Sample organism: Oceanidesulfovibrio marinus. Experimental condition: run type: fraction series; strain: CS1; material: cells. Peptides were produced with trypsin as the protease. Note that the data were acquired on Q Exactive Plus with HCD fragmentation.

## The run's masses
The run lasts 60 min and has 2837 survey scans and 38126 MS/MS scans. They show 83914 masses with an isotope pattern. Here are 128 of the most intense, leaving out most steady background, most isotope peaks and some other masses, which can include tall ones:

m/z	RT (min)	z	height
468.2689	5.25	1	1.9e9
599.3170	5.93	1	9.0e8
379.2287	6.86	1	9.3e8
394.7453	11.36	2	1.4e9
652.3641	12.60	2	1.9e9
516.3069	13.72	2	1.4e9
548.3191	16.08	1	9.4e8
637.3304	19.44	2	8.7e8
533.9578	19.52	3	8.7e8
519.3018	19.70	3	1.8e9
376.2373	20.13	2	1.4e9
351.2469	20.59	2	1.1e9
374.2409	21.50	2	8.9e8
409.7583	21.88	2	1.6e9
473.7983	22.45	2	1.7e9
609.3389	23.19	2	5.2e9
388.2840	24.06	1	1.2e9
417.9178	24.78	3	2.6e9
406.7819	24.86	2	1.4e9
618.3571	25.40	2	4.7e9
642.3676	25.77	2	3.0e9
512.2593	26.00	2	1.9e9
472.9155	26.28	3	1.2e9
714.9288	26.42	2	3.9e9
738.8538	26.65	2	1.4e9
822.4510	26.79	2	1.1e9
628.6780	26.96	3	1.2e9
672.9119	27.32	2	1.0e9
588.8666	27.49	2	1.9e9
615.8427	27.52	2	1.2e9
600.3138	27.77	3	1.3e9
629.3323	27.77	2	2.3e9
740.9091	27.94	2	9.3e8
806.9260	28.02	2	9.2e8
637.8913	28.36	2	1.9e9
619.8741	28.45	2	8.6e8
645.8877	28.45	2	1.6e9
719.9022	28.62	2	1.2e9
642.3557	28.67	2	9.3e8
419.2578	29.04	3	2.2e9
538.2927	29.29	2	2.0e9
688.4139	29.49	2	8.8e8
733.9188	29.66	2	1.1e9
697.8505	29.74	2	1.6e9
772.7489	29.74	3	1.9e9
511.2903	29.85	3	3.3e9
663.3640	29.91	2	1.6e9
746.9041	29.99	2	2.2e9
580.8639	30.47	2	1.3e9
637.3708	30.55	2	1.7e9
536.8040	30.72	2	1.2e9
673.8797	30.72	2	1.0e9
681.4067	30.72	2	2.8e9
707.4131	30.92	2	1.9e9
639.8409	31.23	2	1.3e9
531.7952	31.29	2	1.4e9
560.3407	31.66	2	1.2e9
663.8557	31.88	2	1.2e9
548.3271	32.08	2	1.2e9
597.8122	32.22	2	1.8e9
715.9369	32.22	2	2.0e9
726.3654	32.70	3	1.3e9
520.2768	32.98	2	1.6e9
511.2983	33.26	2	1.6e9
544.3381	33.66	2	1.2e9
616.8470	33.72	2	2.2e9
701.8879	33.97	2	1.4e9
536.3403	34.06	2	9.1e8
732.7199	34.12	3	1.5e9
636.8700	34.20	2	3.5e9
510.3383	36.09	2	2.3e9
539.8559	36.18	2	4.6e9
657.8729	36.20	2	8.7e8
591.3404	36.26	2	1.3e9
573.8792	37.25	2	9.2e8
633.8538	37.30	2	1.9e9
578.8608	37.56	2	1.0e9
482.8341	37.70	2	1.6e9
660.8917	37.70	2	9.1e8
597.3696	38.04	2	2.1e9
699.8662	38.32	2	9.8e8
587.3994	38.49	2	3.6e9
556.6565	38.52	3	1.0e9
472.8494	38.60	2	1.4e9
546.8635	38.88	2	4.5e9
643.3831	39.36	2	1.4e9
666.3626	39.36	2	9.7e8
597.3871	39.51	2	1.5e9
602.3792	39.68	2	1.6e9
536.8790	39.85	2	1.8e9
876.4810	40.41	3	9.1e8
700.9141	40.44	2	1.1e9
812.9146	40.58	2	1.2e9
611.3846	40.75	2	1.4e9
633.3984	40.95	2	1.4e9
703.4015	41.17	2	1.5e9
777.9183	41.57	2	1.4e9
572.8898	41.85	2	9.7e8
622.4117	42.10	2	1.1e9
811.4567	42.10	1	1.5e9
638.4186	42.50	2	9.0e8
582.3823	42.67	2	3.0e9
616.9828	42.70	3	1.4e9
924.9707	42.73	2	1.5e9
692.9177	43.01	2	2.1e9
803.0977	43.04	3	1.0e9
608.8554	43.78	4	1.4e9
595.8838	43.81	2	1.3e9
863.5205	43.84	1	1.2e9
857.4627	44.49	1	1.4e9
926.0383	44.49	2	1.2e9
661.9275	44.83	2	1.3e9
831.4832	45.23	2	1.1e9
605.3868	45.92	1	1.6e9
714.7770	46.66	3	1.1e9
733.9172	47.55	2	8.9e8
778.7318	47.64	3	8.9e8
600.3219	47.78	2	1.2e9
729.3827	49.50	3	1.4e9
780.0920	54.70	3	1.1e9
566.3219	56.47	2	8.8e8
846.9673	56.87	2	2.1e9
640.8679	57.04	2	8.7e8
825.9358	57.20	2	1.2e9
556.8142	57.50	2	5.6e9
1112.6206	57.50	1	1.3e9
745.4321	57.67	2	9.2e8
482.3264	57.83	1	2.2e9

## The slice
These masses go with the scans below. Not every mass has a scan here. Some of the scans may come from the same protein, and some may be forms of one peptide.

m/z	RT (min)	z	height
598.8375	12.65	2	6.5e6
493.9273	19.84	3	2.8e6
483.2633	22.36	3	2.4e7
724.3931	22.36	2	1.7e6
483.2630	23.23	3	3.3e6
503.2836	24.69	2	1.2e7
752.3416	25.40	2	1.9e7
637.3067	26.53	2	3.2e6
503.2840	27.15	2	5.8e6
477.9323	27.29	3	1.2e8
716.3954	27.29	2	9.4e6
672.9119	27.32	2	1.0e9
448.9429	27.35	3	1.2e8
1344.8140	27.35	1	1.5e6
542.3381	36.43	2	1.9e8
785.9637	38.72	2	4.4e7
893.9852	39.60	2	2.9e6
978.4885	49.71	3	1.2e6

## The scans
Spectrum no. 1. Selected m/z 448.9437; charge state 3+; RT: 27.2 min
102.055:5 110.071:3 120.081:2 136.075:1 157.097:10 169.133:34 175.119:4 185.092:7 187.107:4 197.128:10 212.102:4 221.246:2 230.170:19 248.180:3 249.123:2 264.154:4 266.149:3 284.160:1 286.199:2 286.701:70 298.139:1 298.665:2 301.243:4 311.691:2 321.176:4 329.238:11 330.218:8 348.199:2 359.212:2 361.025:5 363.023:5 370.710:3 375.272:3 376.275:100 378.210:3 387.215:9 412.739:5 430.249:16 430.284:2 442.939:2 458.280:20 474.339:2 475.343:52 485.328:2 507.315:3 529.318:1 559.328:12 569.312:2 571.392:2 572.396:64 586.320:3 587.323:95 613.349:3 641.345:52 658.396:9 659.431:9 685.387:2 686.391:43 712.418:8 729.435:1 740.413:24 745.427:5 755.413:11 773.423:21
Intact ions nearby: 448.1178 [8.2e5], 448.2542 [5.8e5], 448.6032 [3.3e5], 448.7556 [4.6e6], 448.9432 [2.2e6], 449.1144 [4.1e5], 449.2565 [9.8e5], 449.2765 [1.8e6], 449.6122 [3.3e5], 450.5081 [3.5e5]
Annotation: [(376.275, "y1"), (475.343, "y2"), (572.396, "y3"), (286.701, "y3^2"), (659.431, "y4"), (330.218, "y4^2"), (329.238, "b1"), (458.280, "b2"), (587.323, "b3"), (686.391, "b4"), (773.423, "b5"), (569.312, "b3-18"), (755.413, "b5-18"), (301.243, "a1"), (430.284, "a2"), (559.328, "a3"), (658.396, "a4"), (745.427, "a5"), (442.939, "prec-18^3"), (157.097, "internal-SP-28"), (169.133, "internal-PV-28"), (185.092, "internal-SP"), (187.107, "internal-VS"), (197.128, "internal-PV"), (266.149, "internal-VSP-18"), (284.160, "internal-VSP"), (102.055, "E immonium"), (230.170, "whole tag")]
Leading candidate: [+229.1629]-VEEVSPVK[+229.1629]
P(correct): 0.99

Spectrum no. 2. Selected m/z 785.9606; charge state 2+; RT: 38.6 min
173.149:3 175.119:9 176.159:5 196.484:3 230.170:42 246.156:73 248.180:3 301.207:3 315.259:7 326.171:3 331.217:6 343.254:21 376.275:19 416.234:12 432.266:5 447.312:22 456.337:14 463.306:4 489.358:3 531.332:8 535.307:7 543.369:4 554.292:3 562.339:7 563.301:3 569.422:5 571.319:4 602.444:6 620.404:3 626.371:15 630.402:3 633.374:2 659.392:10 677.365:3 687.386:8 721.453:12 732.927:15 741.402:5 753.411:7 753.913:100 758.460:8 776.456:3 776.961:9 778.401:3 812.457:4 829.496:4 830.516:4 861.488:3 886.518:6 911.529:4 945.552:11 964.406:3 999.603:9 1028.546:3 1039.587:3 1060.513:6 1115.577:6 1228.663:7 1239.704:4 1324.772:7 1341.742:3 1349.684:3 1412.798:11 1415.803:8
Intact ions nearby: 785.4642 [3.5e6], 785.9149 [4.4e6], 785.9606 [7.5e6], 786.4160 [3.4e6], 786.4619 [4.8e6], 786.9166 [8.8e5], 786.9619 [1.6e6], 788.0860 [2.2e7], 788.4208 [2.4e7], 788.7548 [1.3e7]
Annotation: [(376.275, "y1"), (463.306, "y2"), (626.371, "y3"), (741.402, "y4"), (1028.546, "y7"), (1115.577, "y8"), (1228.663, "y9"), (343.254, "b1"), (456.337, "b2"), (543.369, "b3"), (630.402, "b4"), (830.516, "b6"), (945.552, "b7"), (315.259, "a1"), (230.170, "whole tag")]
Leading candidate: [+229.1629]-LLSSSIDYSK[+229.1629]
P(correct): 0.99
Further peaks fit a co-eluting peptide: [+229.1629]-ADFM[+15.9949]ALDDAK[+229.1629] [z=2] - b2 416.234, y2 447.312, y3 562.339, b3 563.301, y4 677.365, y6 861.488

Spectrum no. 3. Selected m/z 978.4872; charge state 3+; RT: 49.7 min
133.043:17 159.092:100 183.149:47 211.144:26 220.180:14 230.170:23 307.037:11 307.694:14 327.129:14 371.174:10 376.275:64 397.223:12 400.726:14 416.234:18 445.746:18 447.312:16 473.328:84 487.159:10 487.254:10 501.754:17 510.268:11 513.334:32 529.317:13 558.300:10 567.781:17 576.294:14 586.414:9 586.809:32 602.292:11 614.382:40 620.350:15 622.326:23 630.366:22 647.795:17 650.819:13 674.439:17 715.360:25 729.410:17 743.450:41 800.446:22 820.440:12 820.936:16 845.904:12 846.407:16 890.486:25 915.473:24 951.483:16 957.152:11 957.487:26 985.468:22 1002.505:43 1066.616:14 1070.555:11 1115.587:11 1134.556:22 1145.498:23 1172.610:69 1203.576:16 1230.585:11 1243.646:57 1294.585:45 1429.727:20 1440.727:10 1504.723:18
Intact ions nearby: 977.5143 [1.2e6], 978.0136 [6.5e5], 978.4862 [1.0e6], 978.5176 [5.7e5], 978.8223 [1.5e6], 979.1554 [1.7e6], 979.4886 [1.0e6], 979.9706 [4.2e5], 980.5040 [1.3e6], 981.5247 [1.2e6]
Annotation: [(376.275, "y1"), (513.334, "y2"), (614.382, "y3"), (307.694, "y3^2"), (729.410, "y4"), (800.446, "y5"), (400.726, "y5^2"), (915.473, "y6"), (1002.505, "y7"), (501.754, "y7^2"), (1115.587, "y8"), (558.300, "y8^2"), (1172.610, "y9"), (586.809, "y9^2"), (1243.646, "y10"), (622.326, "y10^2"), (1429.727, "y11"), (715.360, "y11^2"), (820.440, "y13^2"), (416.234, "b2"), (529.317, "b3"), (630.366, "b4"), (743.450, "b5"), (890.486, "b6"), (1134.556, "b8"), (1294.585, "b9"), (1504.723, "b11"), (1070.555, "b8-64"), (1230.585, "b9-64"), (1440.727, "b11-64"), (957.152, "prec-64^3"), (183.149, "internal-PL-28"), (211.144, "internal-PL"), (371.174, "internal-C[+57.0215]PL"), (397.223, "internal-PLW"), (133.043, "C(cam) immonium"), (159.092, "W immonium"), (230.170, "whole tag"), (820.936, "y13^2 iso1"), (957.487, "prec-64^3 iso1")]
Leading candidate: [+229.1629]-ADLTLM[+15.9949]EDC[+57.0215]PLWAGLSDADTHK[+229.1629]
P(correct): 0.99

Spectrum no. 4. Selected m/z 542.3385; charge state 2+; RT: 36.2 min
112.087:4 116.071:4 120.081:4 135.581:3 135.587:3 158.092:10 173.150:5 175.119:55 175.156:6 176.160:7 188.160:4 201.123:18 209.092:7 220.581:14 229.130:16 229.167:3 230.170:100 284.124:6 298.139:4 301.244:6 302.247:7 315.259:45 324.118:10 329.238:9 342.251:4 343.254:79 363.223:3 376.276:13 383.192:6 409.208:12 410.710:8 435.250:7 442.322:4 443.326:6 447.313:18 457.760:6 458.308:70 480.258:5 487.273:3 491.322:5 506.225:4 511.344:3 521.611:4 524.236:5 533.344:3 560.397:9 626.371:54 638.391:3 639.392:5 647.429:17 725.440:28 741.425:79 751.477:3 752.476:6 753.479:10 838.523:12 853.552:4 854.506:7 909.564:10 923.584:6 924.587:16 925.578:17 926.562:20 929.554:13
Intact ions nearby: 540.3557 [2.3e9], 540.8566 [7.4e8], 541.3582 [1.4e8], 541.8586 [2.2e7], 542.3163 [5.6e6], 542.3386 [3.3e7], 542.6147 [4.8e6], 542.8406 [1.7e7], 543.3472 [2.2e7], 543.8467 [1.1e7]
Annotation: [(175.119, "y1"), (458.308, "y4"), (741.425, "y7"), (343.254, "b1"), (511.344, "b3"), (626.371, "b4"), (725.440, "b5"), (838.523, "b6"), (909.564, "b7"), (158.092, "y1-17"), (229.130, "y2-17"), (315.259, "a1"), (284.124, "internal-PAD"), (383.192, "internal-PADV"), (112.087, "R-17 immonium"), (230.170, "whole tag")]
Leading candidate: [+229.1629]-LPADVLAR
P(correct): 0.99

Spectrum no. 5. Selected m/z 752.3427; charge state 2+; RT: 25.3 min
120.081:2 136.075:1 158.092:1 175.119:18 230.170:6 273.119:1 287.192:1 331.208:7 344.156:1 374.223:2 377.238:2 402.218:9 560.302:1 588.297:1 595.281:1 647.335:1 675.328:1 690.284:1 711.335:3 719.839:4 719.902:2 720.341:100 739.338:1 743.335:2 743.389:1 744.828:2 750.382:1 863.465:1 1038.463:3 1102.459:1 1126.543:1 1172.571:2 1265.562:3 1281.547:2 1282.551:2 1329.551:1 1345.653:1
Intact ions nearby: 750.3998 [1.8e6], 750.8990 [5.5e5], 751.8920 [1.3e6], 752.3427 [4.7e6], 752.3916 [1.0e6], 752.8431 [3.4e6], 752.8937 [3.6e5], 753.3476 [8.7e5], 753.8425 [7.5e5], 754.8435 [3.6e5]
Annotation: [(175.119, "y1"), (595.281, "y5"), (1102.459, "y9"), (287.192, "b1"), (402.218, "b2"), (588.297, "b3"), (675.328, "b4"), (1329.551, "b10"), (158.092, "y1-17"), (273.119, "y2-17"), (344.156, "y3-17"), (1038.463, "y9-64"), (1265.562, "b10-64"), (374.223, "a2"), (560.302, "a3"), (647.335, "a4"), (720.341, "prec-64^2"), (743.335, "prec-18^2"), (120.081, "F immonium"), (230.170, "whole tag")]
Leading candidate: [+229.1629]-GDWSM[+15.9949]SSFADR
P(correct): 0.99

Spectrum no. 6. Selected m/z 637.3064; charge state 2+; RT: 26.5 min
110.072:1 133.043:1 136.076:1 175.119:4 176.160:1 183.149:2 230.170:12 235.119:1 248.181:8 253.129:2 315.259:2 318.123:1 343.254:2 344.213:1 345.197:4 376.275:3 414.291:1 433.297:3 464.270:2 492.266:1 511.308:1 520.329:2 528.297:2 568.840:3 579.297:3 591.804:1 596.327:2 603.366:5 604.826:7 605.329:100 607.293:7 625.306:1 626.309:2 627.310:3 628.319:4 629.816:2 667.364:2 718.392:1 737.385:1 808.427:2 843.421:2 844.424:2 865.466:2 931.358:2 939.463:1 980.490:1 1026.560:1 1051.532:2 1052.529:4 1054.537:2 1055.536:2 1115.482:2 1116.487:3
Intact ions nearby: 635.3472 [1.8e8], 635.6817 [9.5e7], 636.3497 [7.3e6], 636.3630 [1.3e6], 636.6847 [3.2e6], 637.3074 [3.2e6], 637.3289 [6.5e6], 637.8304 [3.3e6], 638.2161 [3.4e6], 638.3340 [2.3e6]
Annotation: [(175.119, "y1"), (931.358, "y7"), (343.254, "b1"), (414.291, "b2"), (737.385, "b4"), (808.427, "b5"), (939.463, "b6"), (318.123, "y2-17"), (315.259, "a1"), (133.043, "C(cam) immonium"), (136.076, "Y immonium"), (230.170, "whole tag")]
Leading candidate: [+229.1629]-LAYC[+57.0215]AMC[+57.0215]R
P(correct): 0.85

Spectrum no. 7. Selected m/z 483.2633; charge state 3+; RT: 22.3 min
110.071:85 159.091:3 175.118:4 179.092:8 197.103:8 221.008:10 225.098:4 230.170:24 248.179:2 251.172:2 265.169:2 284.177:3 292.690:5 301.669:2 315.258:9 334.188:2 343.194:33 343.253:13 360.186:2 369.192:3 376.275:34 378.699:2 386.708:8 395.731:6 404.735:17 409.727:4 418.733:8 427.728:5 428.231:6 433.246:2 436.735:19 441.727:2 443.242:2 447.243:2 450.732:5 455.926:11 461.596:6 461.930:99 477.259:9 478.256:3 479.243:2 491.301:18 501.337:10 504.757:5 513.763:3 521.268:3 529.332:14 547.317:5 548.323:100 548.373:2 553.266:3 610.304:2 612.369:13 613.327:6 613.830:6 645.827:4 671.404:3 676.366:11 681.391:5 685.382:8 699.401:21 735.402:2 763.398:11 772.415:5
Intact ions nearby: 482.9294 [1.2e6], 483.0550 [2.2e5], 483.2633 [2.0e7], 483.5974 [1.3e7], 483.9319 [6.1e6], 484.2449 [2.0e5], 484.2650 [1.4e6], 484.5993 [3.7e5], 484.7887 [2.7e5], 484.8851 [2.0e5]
Annotation: [(376.275, "y1"), (491.301, "y2"), (548.323, "y3"), (685.382, "y4"), (343.194, "y4^2"), (772.415, "y5"), (386.708, "y5^2"), (553.266, "y7^2"), (343.253, "b1"), (529.332, "b2"), (676.366, "b3"), (763.398, "b4"), (450.732, "b5^2"), (479.243, "b6^2"), (334.188, "y4-18^2"), (521.268, "y7-64^2"), (612.369, "b3-64"), (699.401, "b4-64"), (441.727, "b5-18^2"), (315.258, "a1"), (501.337, "a2"), (735.402, "a4"), (461.930, "prec-64^3"), (477.259, "prec-18^3"), (197.103, "internal-SH-28"), (225.098, "internal-SH"), (110.071, "H immonium"), (159.091, "W immonium"), (230.170, "whole tag")]
Leading candidate: [+229.1629]-IWM[+15.9949]SHGDK[+229.1629]
P(correct): 0.99

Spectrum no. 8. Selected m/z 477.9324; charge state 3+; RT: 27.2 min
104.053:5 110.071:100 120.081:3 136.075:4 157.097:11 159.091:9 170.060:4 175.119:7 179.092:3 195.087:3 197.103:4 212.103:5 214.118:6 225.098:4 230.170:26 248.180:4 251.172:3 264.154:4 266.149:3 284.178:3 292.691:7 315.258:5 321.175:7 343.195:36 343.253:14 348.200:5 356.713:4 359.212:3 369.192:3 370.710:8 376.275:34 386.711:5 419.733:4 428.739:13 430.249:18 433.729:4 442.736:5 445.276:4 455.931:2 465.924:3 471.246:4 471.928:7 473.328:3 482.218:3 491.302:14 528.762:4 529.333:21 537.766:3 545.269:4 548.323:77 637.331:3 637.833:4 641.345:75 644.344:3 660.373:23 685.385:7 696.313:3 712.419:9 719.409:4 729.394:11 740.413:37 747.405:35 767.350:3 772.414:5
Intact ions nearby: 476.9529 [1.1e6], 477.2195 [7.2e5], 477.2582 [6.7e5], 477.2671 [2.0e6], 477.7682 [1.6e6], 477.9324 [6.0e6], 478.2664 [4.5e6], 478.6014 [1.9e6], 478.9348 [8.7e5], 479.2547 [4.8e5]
Relative to scan 7, this peptide measures about 15.99 Da lighter. Recurring here: that scan's b2, y1, y2, y3, y4, y4^2, y5 and y5^2. Moved by the same mass, divided by the ion's charge: scan 7's b3 to 660.373, b4 to 747.405, b5^2 to 442.736, b6^2 to 471.246, y7^2 to 545.269.
Annotation: [(376.275, "y1"), (491.302, "y2"), (548.323, "y3"), (685.385, "y4"), (343.195, "y4^2"), (772.414, "y5"), (386.711, "y5^2"), (545.269, "y7^2"), (343.253, "b1"), (529.333, "b2"), (660.373, "b3"), (747.405, "b4"), (442.736, "b5^2"), (471.246, "b6^2"), (528.762, "b7^2"), (266.149, "y3-17^2"), (729.394, "b4-18"), (433.729, "b5-18^2"), (315.258, "a1"), (719.409, "a4"), (471.928, "prec-18^3"), (195.087, "internal-HG"), (197.103, "internal-SH-28"), (225.098, "internal-SH"), (104.053, "M immonium"), (110.071, "H immonium"), (159.091, "W immonium"), (230.170, "whole tag")]
Leading candidate: [+229.1629]-IWMSHGDK[+229.1629]
P(correct): 0.99

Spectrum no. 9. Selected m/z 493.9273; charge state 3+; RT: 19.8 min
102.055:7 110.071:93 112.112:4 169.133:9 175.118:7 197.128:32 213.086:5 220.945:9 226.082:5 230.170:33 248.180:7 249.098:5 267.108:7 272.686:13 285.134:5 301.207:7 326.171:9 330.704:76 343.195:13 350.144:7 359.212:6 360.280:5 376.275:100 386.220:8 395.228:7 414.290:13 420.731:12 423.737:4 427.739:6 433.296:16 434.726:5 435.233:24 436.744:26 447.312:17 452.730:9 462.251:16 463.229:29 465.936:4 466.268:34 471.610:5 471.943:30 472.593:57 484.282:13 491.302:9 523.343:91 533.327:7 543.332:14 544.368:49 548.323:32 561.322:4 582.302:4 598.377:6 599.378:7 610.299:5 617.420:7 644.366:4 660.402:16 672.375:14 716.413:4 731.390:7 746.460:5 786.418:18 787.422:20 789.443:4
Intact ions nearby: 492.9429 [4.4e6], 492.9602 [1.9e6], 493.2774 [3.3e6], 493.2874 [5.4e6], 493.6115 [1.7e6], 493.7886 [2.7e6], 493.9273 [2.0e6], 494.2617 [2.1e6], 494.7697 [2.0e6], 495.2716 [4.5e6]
Compared with scan 7, this peptide measures about 31.99 Da heavier. The peaks in common include that scan's y1, y2, y3 and y4^2. Moved by the same mass: scan 7's b2 to 561.322.
Annotation: [(376.275, "y1"), (491.302, "y2"), (548.323, "y3"), (343.195, "y4^2"), (561.322, "b2"), (731.390, "b4-64"), (533.327, "a2"), (472.593, "prec-64^3"), (110.071, "H immonium"), (230.170, "whole tag")]
Leading candidate: [+229.1629]-IW[+31.9898]M[+15.9949]SHGDK[+229.1629]
P(correct): 0.90

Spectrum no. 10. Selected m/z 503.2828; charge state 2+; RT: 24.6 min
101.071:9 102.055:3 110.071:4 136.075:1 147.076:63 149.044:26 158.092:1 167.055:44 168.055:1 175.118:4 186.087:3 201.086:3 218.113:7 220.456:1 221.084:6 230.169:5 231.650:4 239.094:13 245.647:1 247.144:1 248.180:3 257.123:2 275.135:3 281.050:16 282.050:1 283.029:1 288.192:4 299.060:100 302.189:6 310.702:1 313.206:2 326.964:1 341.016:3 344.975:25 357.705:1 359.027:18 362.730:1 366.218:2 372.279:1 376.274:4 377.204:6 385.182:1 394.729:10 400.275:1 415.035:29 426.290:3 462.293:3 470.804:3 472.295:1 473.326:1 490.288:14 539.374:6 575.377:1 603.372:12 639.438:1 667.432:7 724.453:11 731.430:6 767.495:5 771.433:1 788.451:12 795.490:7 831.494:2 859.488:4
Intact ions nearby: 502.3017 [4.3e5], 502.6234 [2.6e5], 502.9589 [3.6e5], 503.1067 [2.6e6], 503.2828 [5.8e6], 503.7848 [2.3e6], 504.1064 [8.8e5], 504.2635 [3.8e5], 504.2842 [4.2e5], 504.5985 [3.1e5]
Annotation: [(147.076, "y1"), (218.113, "y2"), (275.135, "y3"), (377.204, "b1"), (490.288, "b2"), (603.372, "b3"), (731.430, "b4"), (788.451, "b5"), (859.488, "b6"), (201.086, "y2-17"), (257.123, "y3-18"), (385.182, "y4-18"), (426.290, "b2-64"), (539.374, "b3-64"), (667.432, "b4-64"), (724.453, "b5-64"), (795.490, "b6-64"), (462.293, "a2"), (575.377, "a3"), (831.494, "a6"), (101.071, "Q immonium"), (230.169, "whole tag")]
Leading candidate: [+229.1629]-M[+15.9949]ILQGAQ
P(correct): 0.99

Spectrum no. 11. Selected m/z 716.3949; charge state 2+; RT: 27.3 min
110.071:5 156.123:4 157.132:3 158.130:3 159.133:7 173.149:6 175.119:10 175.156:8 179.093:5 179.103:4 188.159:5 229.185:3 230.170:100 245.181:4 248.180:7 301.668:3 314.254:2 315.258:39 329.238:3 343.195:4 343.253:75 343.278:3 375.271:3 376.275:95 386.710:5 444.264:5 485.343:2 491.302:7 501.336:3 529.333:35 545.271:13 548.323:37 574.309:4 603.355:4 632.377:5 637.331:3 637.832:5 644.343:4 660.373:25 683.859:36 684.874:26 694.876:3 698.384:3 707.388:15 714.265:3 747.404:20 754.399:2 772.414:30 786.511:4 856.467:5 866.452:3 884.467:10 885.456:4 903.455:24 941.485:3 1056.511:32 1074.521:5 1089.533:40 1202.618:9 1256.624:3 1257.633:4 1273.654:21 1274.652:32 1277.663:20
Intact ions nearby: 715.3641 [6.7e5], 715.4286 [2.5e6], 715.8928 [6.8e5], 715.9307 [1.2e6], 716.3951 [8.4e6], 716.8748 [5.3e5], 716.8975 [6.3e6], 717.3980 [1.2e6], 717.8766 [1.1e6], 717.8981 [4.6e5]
The same neutral mass as scan 8, in a different charge state and at about the same time. Shared peaks include that scan's b4, y1, y2, y3, y4^2, y5, y5^2 and y7^2.
Annotation: [(376.275, "y1"), (491.302, "y2"), (548.323, "y3"), (343.195, "y4^2"), (772.414, "y5"), (386.710, "y5^2"), (903.455, "y6"), (1089.533, "y7"), (545.271, "y7^2"), (343.253, "b1"), (529.333, "b2"), (660.373, "b3"), (747.404, "b4"), (884.467, "b5"), (941.485, "b6"), (1056.511, "b7"), (754.399, "y5-18"), (866.452, "b5-18"), (315.258, "a1"), (501.336, "a2"), (632.377, "a3"), (856.467, "a5"), (707.388, "prec-18^2"), (110.071, "H immonium"), (230.170, "whole tag")]
Leading candidate: [+229.1629]-IWMSHGDK[+229.1629]
P(correct): 0.99

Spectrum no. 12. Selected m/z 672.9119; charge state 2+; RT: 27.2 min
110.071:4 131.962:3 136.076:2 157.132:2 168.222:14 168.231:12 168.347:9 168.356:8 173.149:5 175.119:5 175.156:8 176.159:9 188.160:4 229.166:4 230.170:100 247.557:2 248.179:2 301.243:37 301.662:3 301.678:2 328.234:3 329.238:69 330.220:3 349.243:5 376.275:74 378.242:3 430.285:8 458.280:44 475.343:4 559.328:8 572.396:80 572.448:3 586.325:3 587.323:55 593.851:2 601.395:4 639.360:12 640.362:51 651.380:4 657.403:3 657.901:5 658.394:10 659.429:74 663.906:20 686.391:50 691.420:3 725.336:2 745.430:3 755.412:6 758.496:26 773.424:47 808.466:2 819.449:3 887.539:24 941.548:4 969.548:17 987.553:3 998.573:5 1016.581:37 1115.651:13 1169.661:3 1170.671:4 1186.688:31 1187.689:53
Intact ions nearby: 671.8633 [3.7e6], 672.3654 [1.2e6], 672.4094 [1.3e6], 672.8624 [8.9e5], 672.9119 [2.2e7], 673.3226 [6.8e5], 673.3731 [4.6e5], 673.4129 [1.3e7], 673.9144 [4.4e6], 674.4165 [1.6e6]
Same neutral mass as scan 1, at another charge and at about the same time. Recurring here: scan 1's b3, b4, b5, y1, y2, y3, y4 and y4^2.
Annotation: [(376.275, "y1"), (475.343, "y2"), (572.396, "y3"), (659.429, "y4"), (330.220, "y4^2"), (758.496, "y5"), (887.539, "y6"), (1016.581, "y7"), (329.238, "b1"), (458.280, "b2"), (587.323, "b3"), (686.391, "b4"), (773.424, "b5"), (969.548, "b7"), (998.573, "y7-18"), (755.412, "b5-18"), (301.243, "a1"), (430.285, "a2"), (559.328, "a3"), (658.394, "a4"), (745.430, "a5"), (941.548, "a7"), (663.906, "prec-18^2"), (230.170, "whole tag")]
Leading candidate: [+229.1629]-VEEVSPVK[+229.1629]
P(correct): 0.99

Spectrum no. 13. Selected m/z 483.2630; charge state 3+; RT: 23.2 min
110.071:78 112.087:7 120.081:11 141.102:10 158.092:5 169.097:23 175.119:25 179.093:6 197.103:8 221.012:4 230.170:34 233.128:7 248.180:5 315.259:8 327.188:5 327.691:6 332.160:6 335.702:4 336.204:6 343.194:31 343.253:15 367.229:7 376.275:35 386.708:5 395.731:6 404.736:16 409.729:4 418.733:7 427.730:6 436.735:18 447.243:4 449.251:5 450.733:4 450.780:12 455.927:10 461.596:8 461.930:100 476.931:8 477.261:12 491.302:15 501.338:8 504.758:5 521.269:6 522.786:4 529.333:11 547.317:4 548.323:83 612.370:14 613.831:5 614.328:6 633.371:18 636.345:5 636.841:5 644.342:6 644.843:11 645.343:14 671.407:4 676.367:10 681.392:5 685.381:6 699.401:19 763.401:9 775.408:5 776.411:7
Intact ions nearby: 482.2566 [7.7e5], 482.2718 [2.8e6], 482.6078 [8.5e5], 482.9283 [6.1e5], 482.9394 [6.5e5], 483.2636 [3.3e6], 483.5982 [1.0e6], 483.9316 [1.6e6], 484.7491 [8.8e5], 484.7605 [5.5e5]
Same precursor as scan 7. The peaks in common include scan 7's b4, b5^2, y1, y2, y3, y4, y4^2 and y5^2.
Annotation: [(376.275, "y1"), (491.302, "y2"), (548.323, "y3"), (685.381, "y4"), (343.194, "y4^2"), (386.708, "y5^2"), (343.253, "b1"), (529.333, "b2"), (676.367, "b3"), (763.401, "b4"), (450.733, "b5^2"), (612.370, "b3-64"), (699.401, "b4-64"), (315.259, "a1"), (501.338, "a2"), (461.930, "prec-64^3"), (477.261, "prec-18^3"), (110.071, "H immonium"), (230.170, "whole tag")]
Leading candidate: [+229.1629]-IWM[+15.9949]SHGDK[+229.1629]
P(correct): 0.99

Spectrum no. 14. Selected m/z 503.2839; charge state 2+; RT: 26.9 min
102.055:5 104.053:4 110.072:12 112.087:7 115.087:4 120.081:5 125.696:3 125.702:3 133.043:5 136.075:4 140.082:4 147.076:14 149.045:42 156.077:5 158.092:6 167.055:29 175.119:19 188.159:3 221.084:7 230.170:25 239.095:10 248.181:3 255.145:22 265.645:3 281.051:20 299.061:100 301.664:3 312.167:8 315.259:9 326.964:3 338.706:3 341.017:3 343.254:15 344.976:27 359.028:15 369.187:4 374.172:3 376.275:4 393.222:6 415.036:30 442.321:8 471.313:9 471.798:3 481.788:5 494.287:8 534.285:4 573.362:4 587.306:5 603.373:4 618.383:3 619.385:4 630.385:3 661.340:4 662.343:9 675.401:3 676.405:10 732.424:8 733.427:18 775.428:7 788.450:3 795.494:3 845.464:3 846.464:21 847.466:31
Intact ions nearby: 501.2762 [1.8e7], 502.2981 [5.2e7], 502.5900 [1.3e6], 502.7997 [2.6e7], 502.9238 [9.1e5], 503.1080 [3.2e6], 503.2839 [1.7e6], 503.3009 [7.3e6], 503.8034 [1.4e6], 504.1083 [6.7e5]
The same precursor as scan 10, but 2 min later. The peaks in common include scan 10's b3, b5 and y1.
Annotation: [(147.076, "y1"), (603.373, "b3"), (788.450, "b5"), (795.494, "b6-64"), (494.287, "prec-18^2"), (104.053, "M immonium"), (230.170, "whole tag")]
Leading candidate: [+229.1629]-M[+15.9949]ILQGAQ
P(correct): 0.90
Further peaks fit a co-eluting peptide: [+229.1629]-IQFGGPR [z=2] - y1 175.119, b2 471.313, b3 618.383, y6 661.340, b4 675.401, b5 732.424

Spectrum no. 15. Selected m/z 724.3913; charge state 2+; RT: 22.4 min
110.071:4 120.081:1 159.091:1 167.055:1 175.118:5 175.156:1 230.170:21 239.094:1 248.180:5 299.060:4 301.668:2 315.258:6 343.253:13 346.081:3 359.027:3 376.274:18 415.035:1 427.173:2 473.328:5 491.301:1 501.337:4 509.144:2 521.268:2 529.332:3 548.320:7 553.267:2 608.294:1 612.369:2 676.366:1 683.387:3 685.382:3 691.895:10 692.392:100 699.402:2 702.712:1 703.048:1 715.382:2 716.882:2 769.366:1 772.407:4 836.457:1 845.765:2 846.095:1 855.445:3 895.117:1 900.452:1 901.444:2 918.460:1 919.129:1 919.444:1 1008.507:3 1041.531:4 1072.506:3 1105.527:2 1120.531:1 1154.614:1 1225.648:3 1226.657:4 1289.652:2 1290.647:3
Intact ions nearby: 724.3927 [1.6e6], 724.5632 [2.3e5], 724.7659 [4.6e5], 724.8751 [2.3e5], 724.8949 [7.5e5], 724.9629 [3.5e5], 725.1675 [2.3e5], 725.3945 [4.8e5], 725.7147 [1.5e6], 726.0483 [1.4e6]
Same neutral mass as scan 7, in a different charge state and at about the same time. Recurring here: that scan's b2, b3, y1, y2, y3, y4, y5 and y7^2.
Annotation: [(376.274, "y1"), (491.301, "y2"), (548.320, "y3"), (685.382, "y4"), (772.407, "y5"), (919.444, "y6"), (1105.527, "y7"), (553.267, "y7^2"), (343.253, "b1"), (529.332, "b2"), (676.366, "b3"), (900.452, "b5"), (1072.506, "b7"), (855.445, "y6-64"), (901.444, "y6-18"), (1041.531, "y7-64"), (521.268, "y7-64^2"), (612.369, "b3-64"), (699.402, "b4-64"), (836.457, "b5-64"), (1008.507, "b7-64"), (315.258, "a1"), (501.337, "a2"), (692.392, "prec-64^2"), (715.382, "prec-18^2"), (110.071, "H immonium"), (159.091, "W immonium"), (230.170, "whole tag")]
Leading candidate: [+229.1629]-IWM[+15.9949]SHGDK[+229.1629]
P(correct): 0.99

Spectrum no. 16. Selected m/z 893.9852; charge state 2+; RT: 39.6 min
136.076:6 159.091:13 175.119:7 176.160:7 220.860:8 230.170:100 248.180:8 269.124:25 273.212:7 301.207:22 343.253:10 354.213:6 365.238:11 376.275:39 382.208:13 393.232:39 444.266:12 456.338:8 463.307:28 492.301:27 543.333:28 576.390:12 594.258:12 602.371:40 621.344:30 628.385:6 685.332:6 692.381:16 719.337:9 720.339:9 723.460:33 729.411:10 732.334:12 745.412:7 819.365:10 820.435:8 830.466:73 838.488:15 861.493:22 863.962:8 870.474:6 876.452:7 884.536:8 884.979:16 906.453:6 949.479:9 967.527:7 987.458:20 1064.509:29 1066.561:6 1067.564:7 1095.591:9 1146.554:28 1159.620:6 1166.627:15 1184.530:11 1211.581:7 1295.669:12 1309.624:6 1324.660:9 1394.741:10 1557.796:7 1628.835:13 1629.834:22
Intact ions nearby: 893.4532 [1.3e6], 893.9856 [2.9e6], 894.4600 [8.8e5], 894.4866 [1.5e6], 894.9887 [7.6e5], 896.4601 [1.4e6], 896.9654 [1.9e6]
Annotation: [(376.275, "y1"), (463.307, "y2"), (576.390, "y3"), (723.460, "y4"), (838.488, "y5"), (967.527, "y6"), (1095.591, "y7"), (1166.627, "y8"), (1295.669, "y9"), (1394.741, "y10"), (393.232, "b1"), (492.301, "b2"), (621.344, "b3"), (692.381, "b4"), (820.435, "b5"), (949.479, "b6"), (1064.509, "b7"), (1211.581, "b8"), (1324.660, "b9"), (365.238, "a1"), (884.979, "prec-18^2"), (136.076, "Y immonium"), (230.170, "whole tag")]
Leading candidate: [+229.1629]-YVEAQEDFLSK[+229.1629]
P(correct): 0.99

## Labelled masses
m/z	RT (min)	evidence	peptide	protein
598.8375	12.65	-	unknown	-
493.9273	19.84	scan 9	[+229.1629]-IW[+31.9898]M[+15.9949]SHGDK[+229.1629]	guaA
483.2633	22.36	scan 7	[+229.1629]-IWM[+15.9949]SHGDK[+229.1629]	guaA
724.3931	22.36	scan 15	[+229.1629]-IWM[+15.9949]SHGDK[+229.1629]	guaA
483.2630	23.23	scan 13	[+229.1629]-IWM[+15.9949]SHGDK[+229.1629]	guaA
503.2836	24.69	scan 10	[+229.1629]-M[+15.9949]ILQGAQ	4Fe-4S dicluster domain-containing protein (A0ABX6NG82)
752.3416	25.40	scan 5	[+229.1629]-GDWSM[+15.9949]SSFADR	guaA
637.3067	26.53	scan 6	[+229.1629]-LAYC[+57.0215]AMC[+57.0215]R	4Fe-4S dicluster domain-containing protein (A0ABX6NG82)
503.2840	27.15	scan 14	[+229.1629]-M[+15.9949]ILQGAQ	4Fe-4S dicluster domain-containing protein (A0ABX6NG82)
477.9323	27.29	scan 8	[+229.1629]-IWMSHGDK[+229.1629]	guaA
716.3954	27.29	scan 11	[+229.1629]-IWMSHGDK[+229.1629]	guaA
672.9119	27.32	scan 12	[+229.1629]-VEEVSPVK[+229.1629]	tig
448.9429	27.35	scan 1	[+229.1629]-VEEVSPVK[+229.1629]	tig
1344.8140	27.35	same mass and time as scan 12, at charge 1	[+229.1629]-VEEVSPVK[+229.1629]	tig
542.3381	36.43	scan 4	[+229.1629]-LPADVLAR	guaA
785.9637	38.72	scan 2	[+229.1629]-LLSSSIDYSK[+229.1629]	mnmG
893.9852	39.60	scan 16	[+229.1629]-YVEAQEDFLSK[+229.1629]	guaA
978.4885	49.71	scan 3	[+229.1629]-ADLTLM[+15.9949]EDC[+57.0215]PLWAGLSDADTHK[+229.1629]	guaA

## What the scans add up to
- Scans 3, 4, 5, 7, 8, 9, 11, 13, 15 and 16: 5 peptides of GMP synthase [glutamine-hydrolyzing] (guaA, A0A6M4X9F0). These scans cover residues 108-137, 197-207, 278-288 and 478-485 of its 515 residues.
- Scans 6, 10 and 14: 2 peptides of 4Fe-4S dicluster domain-containing protein (E8L03_11885, A0ABX6NG82). These scans cover residues 615-622 and 772-778 of its 778 residues.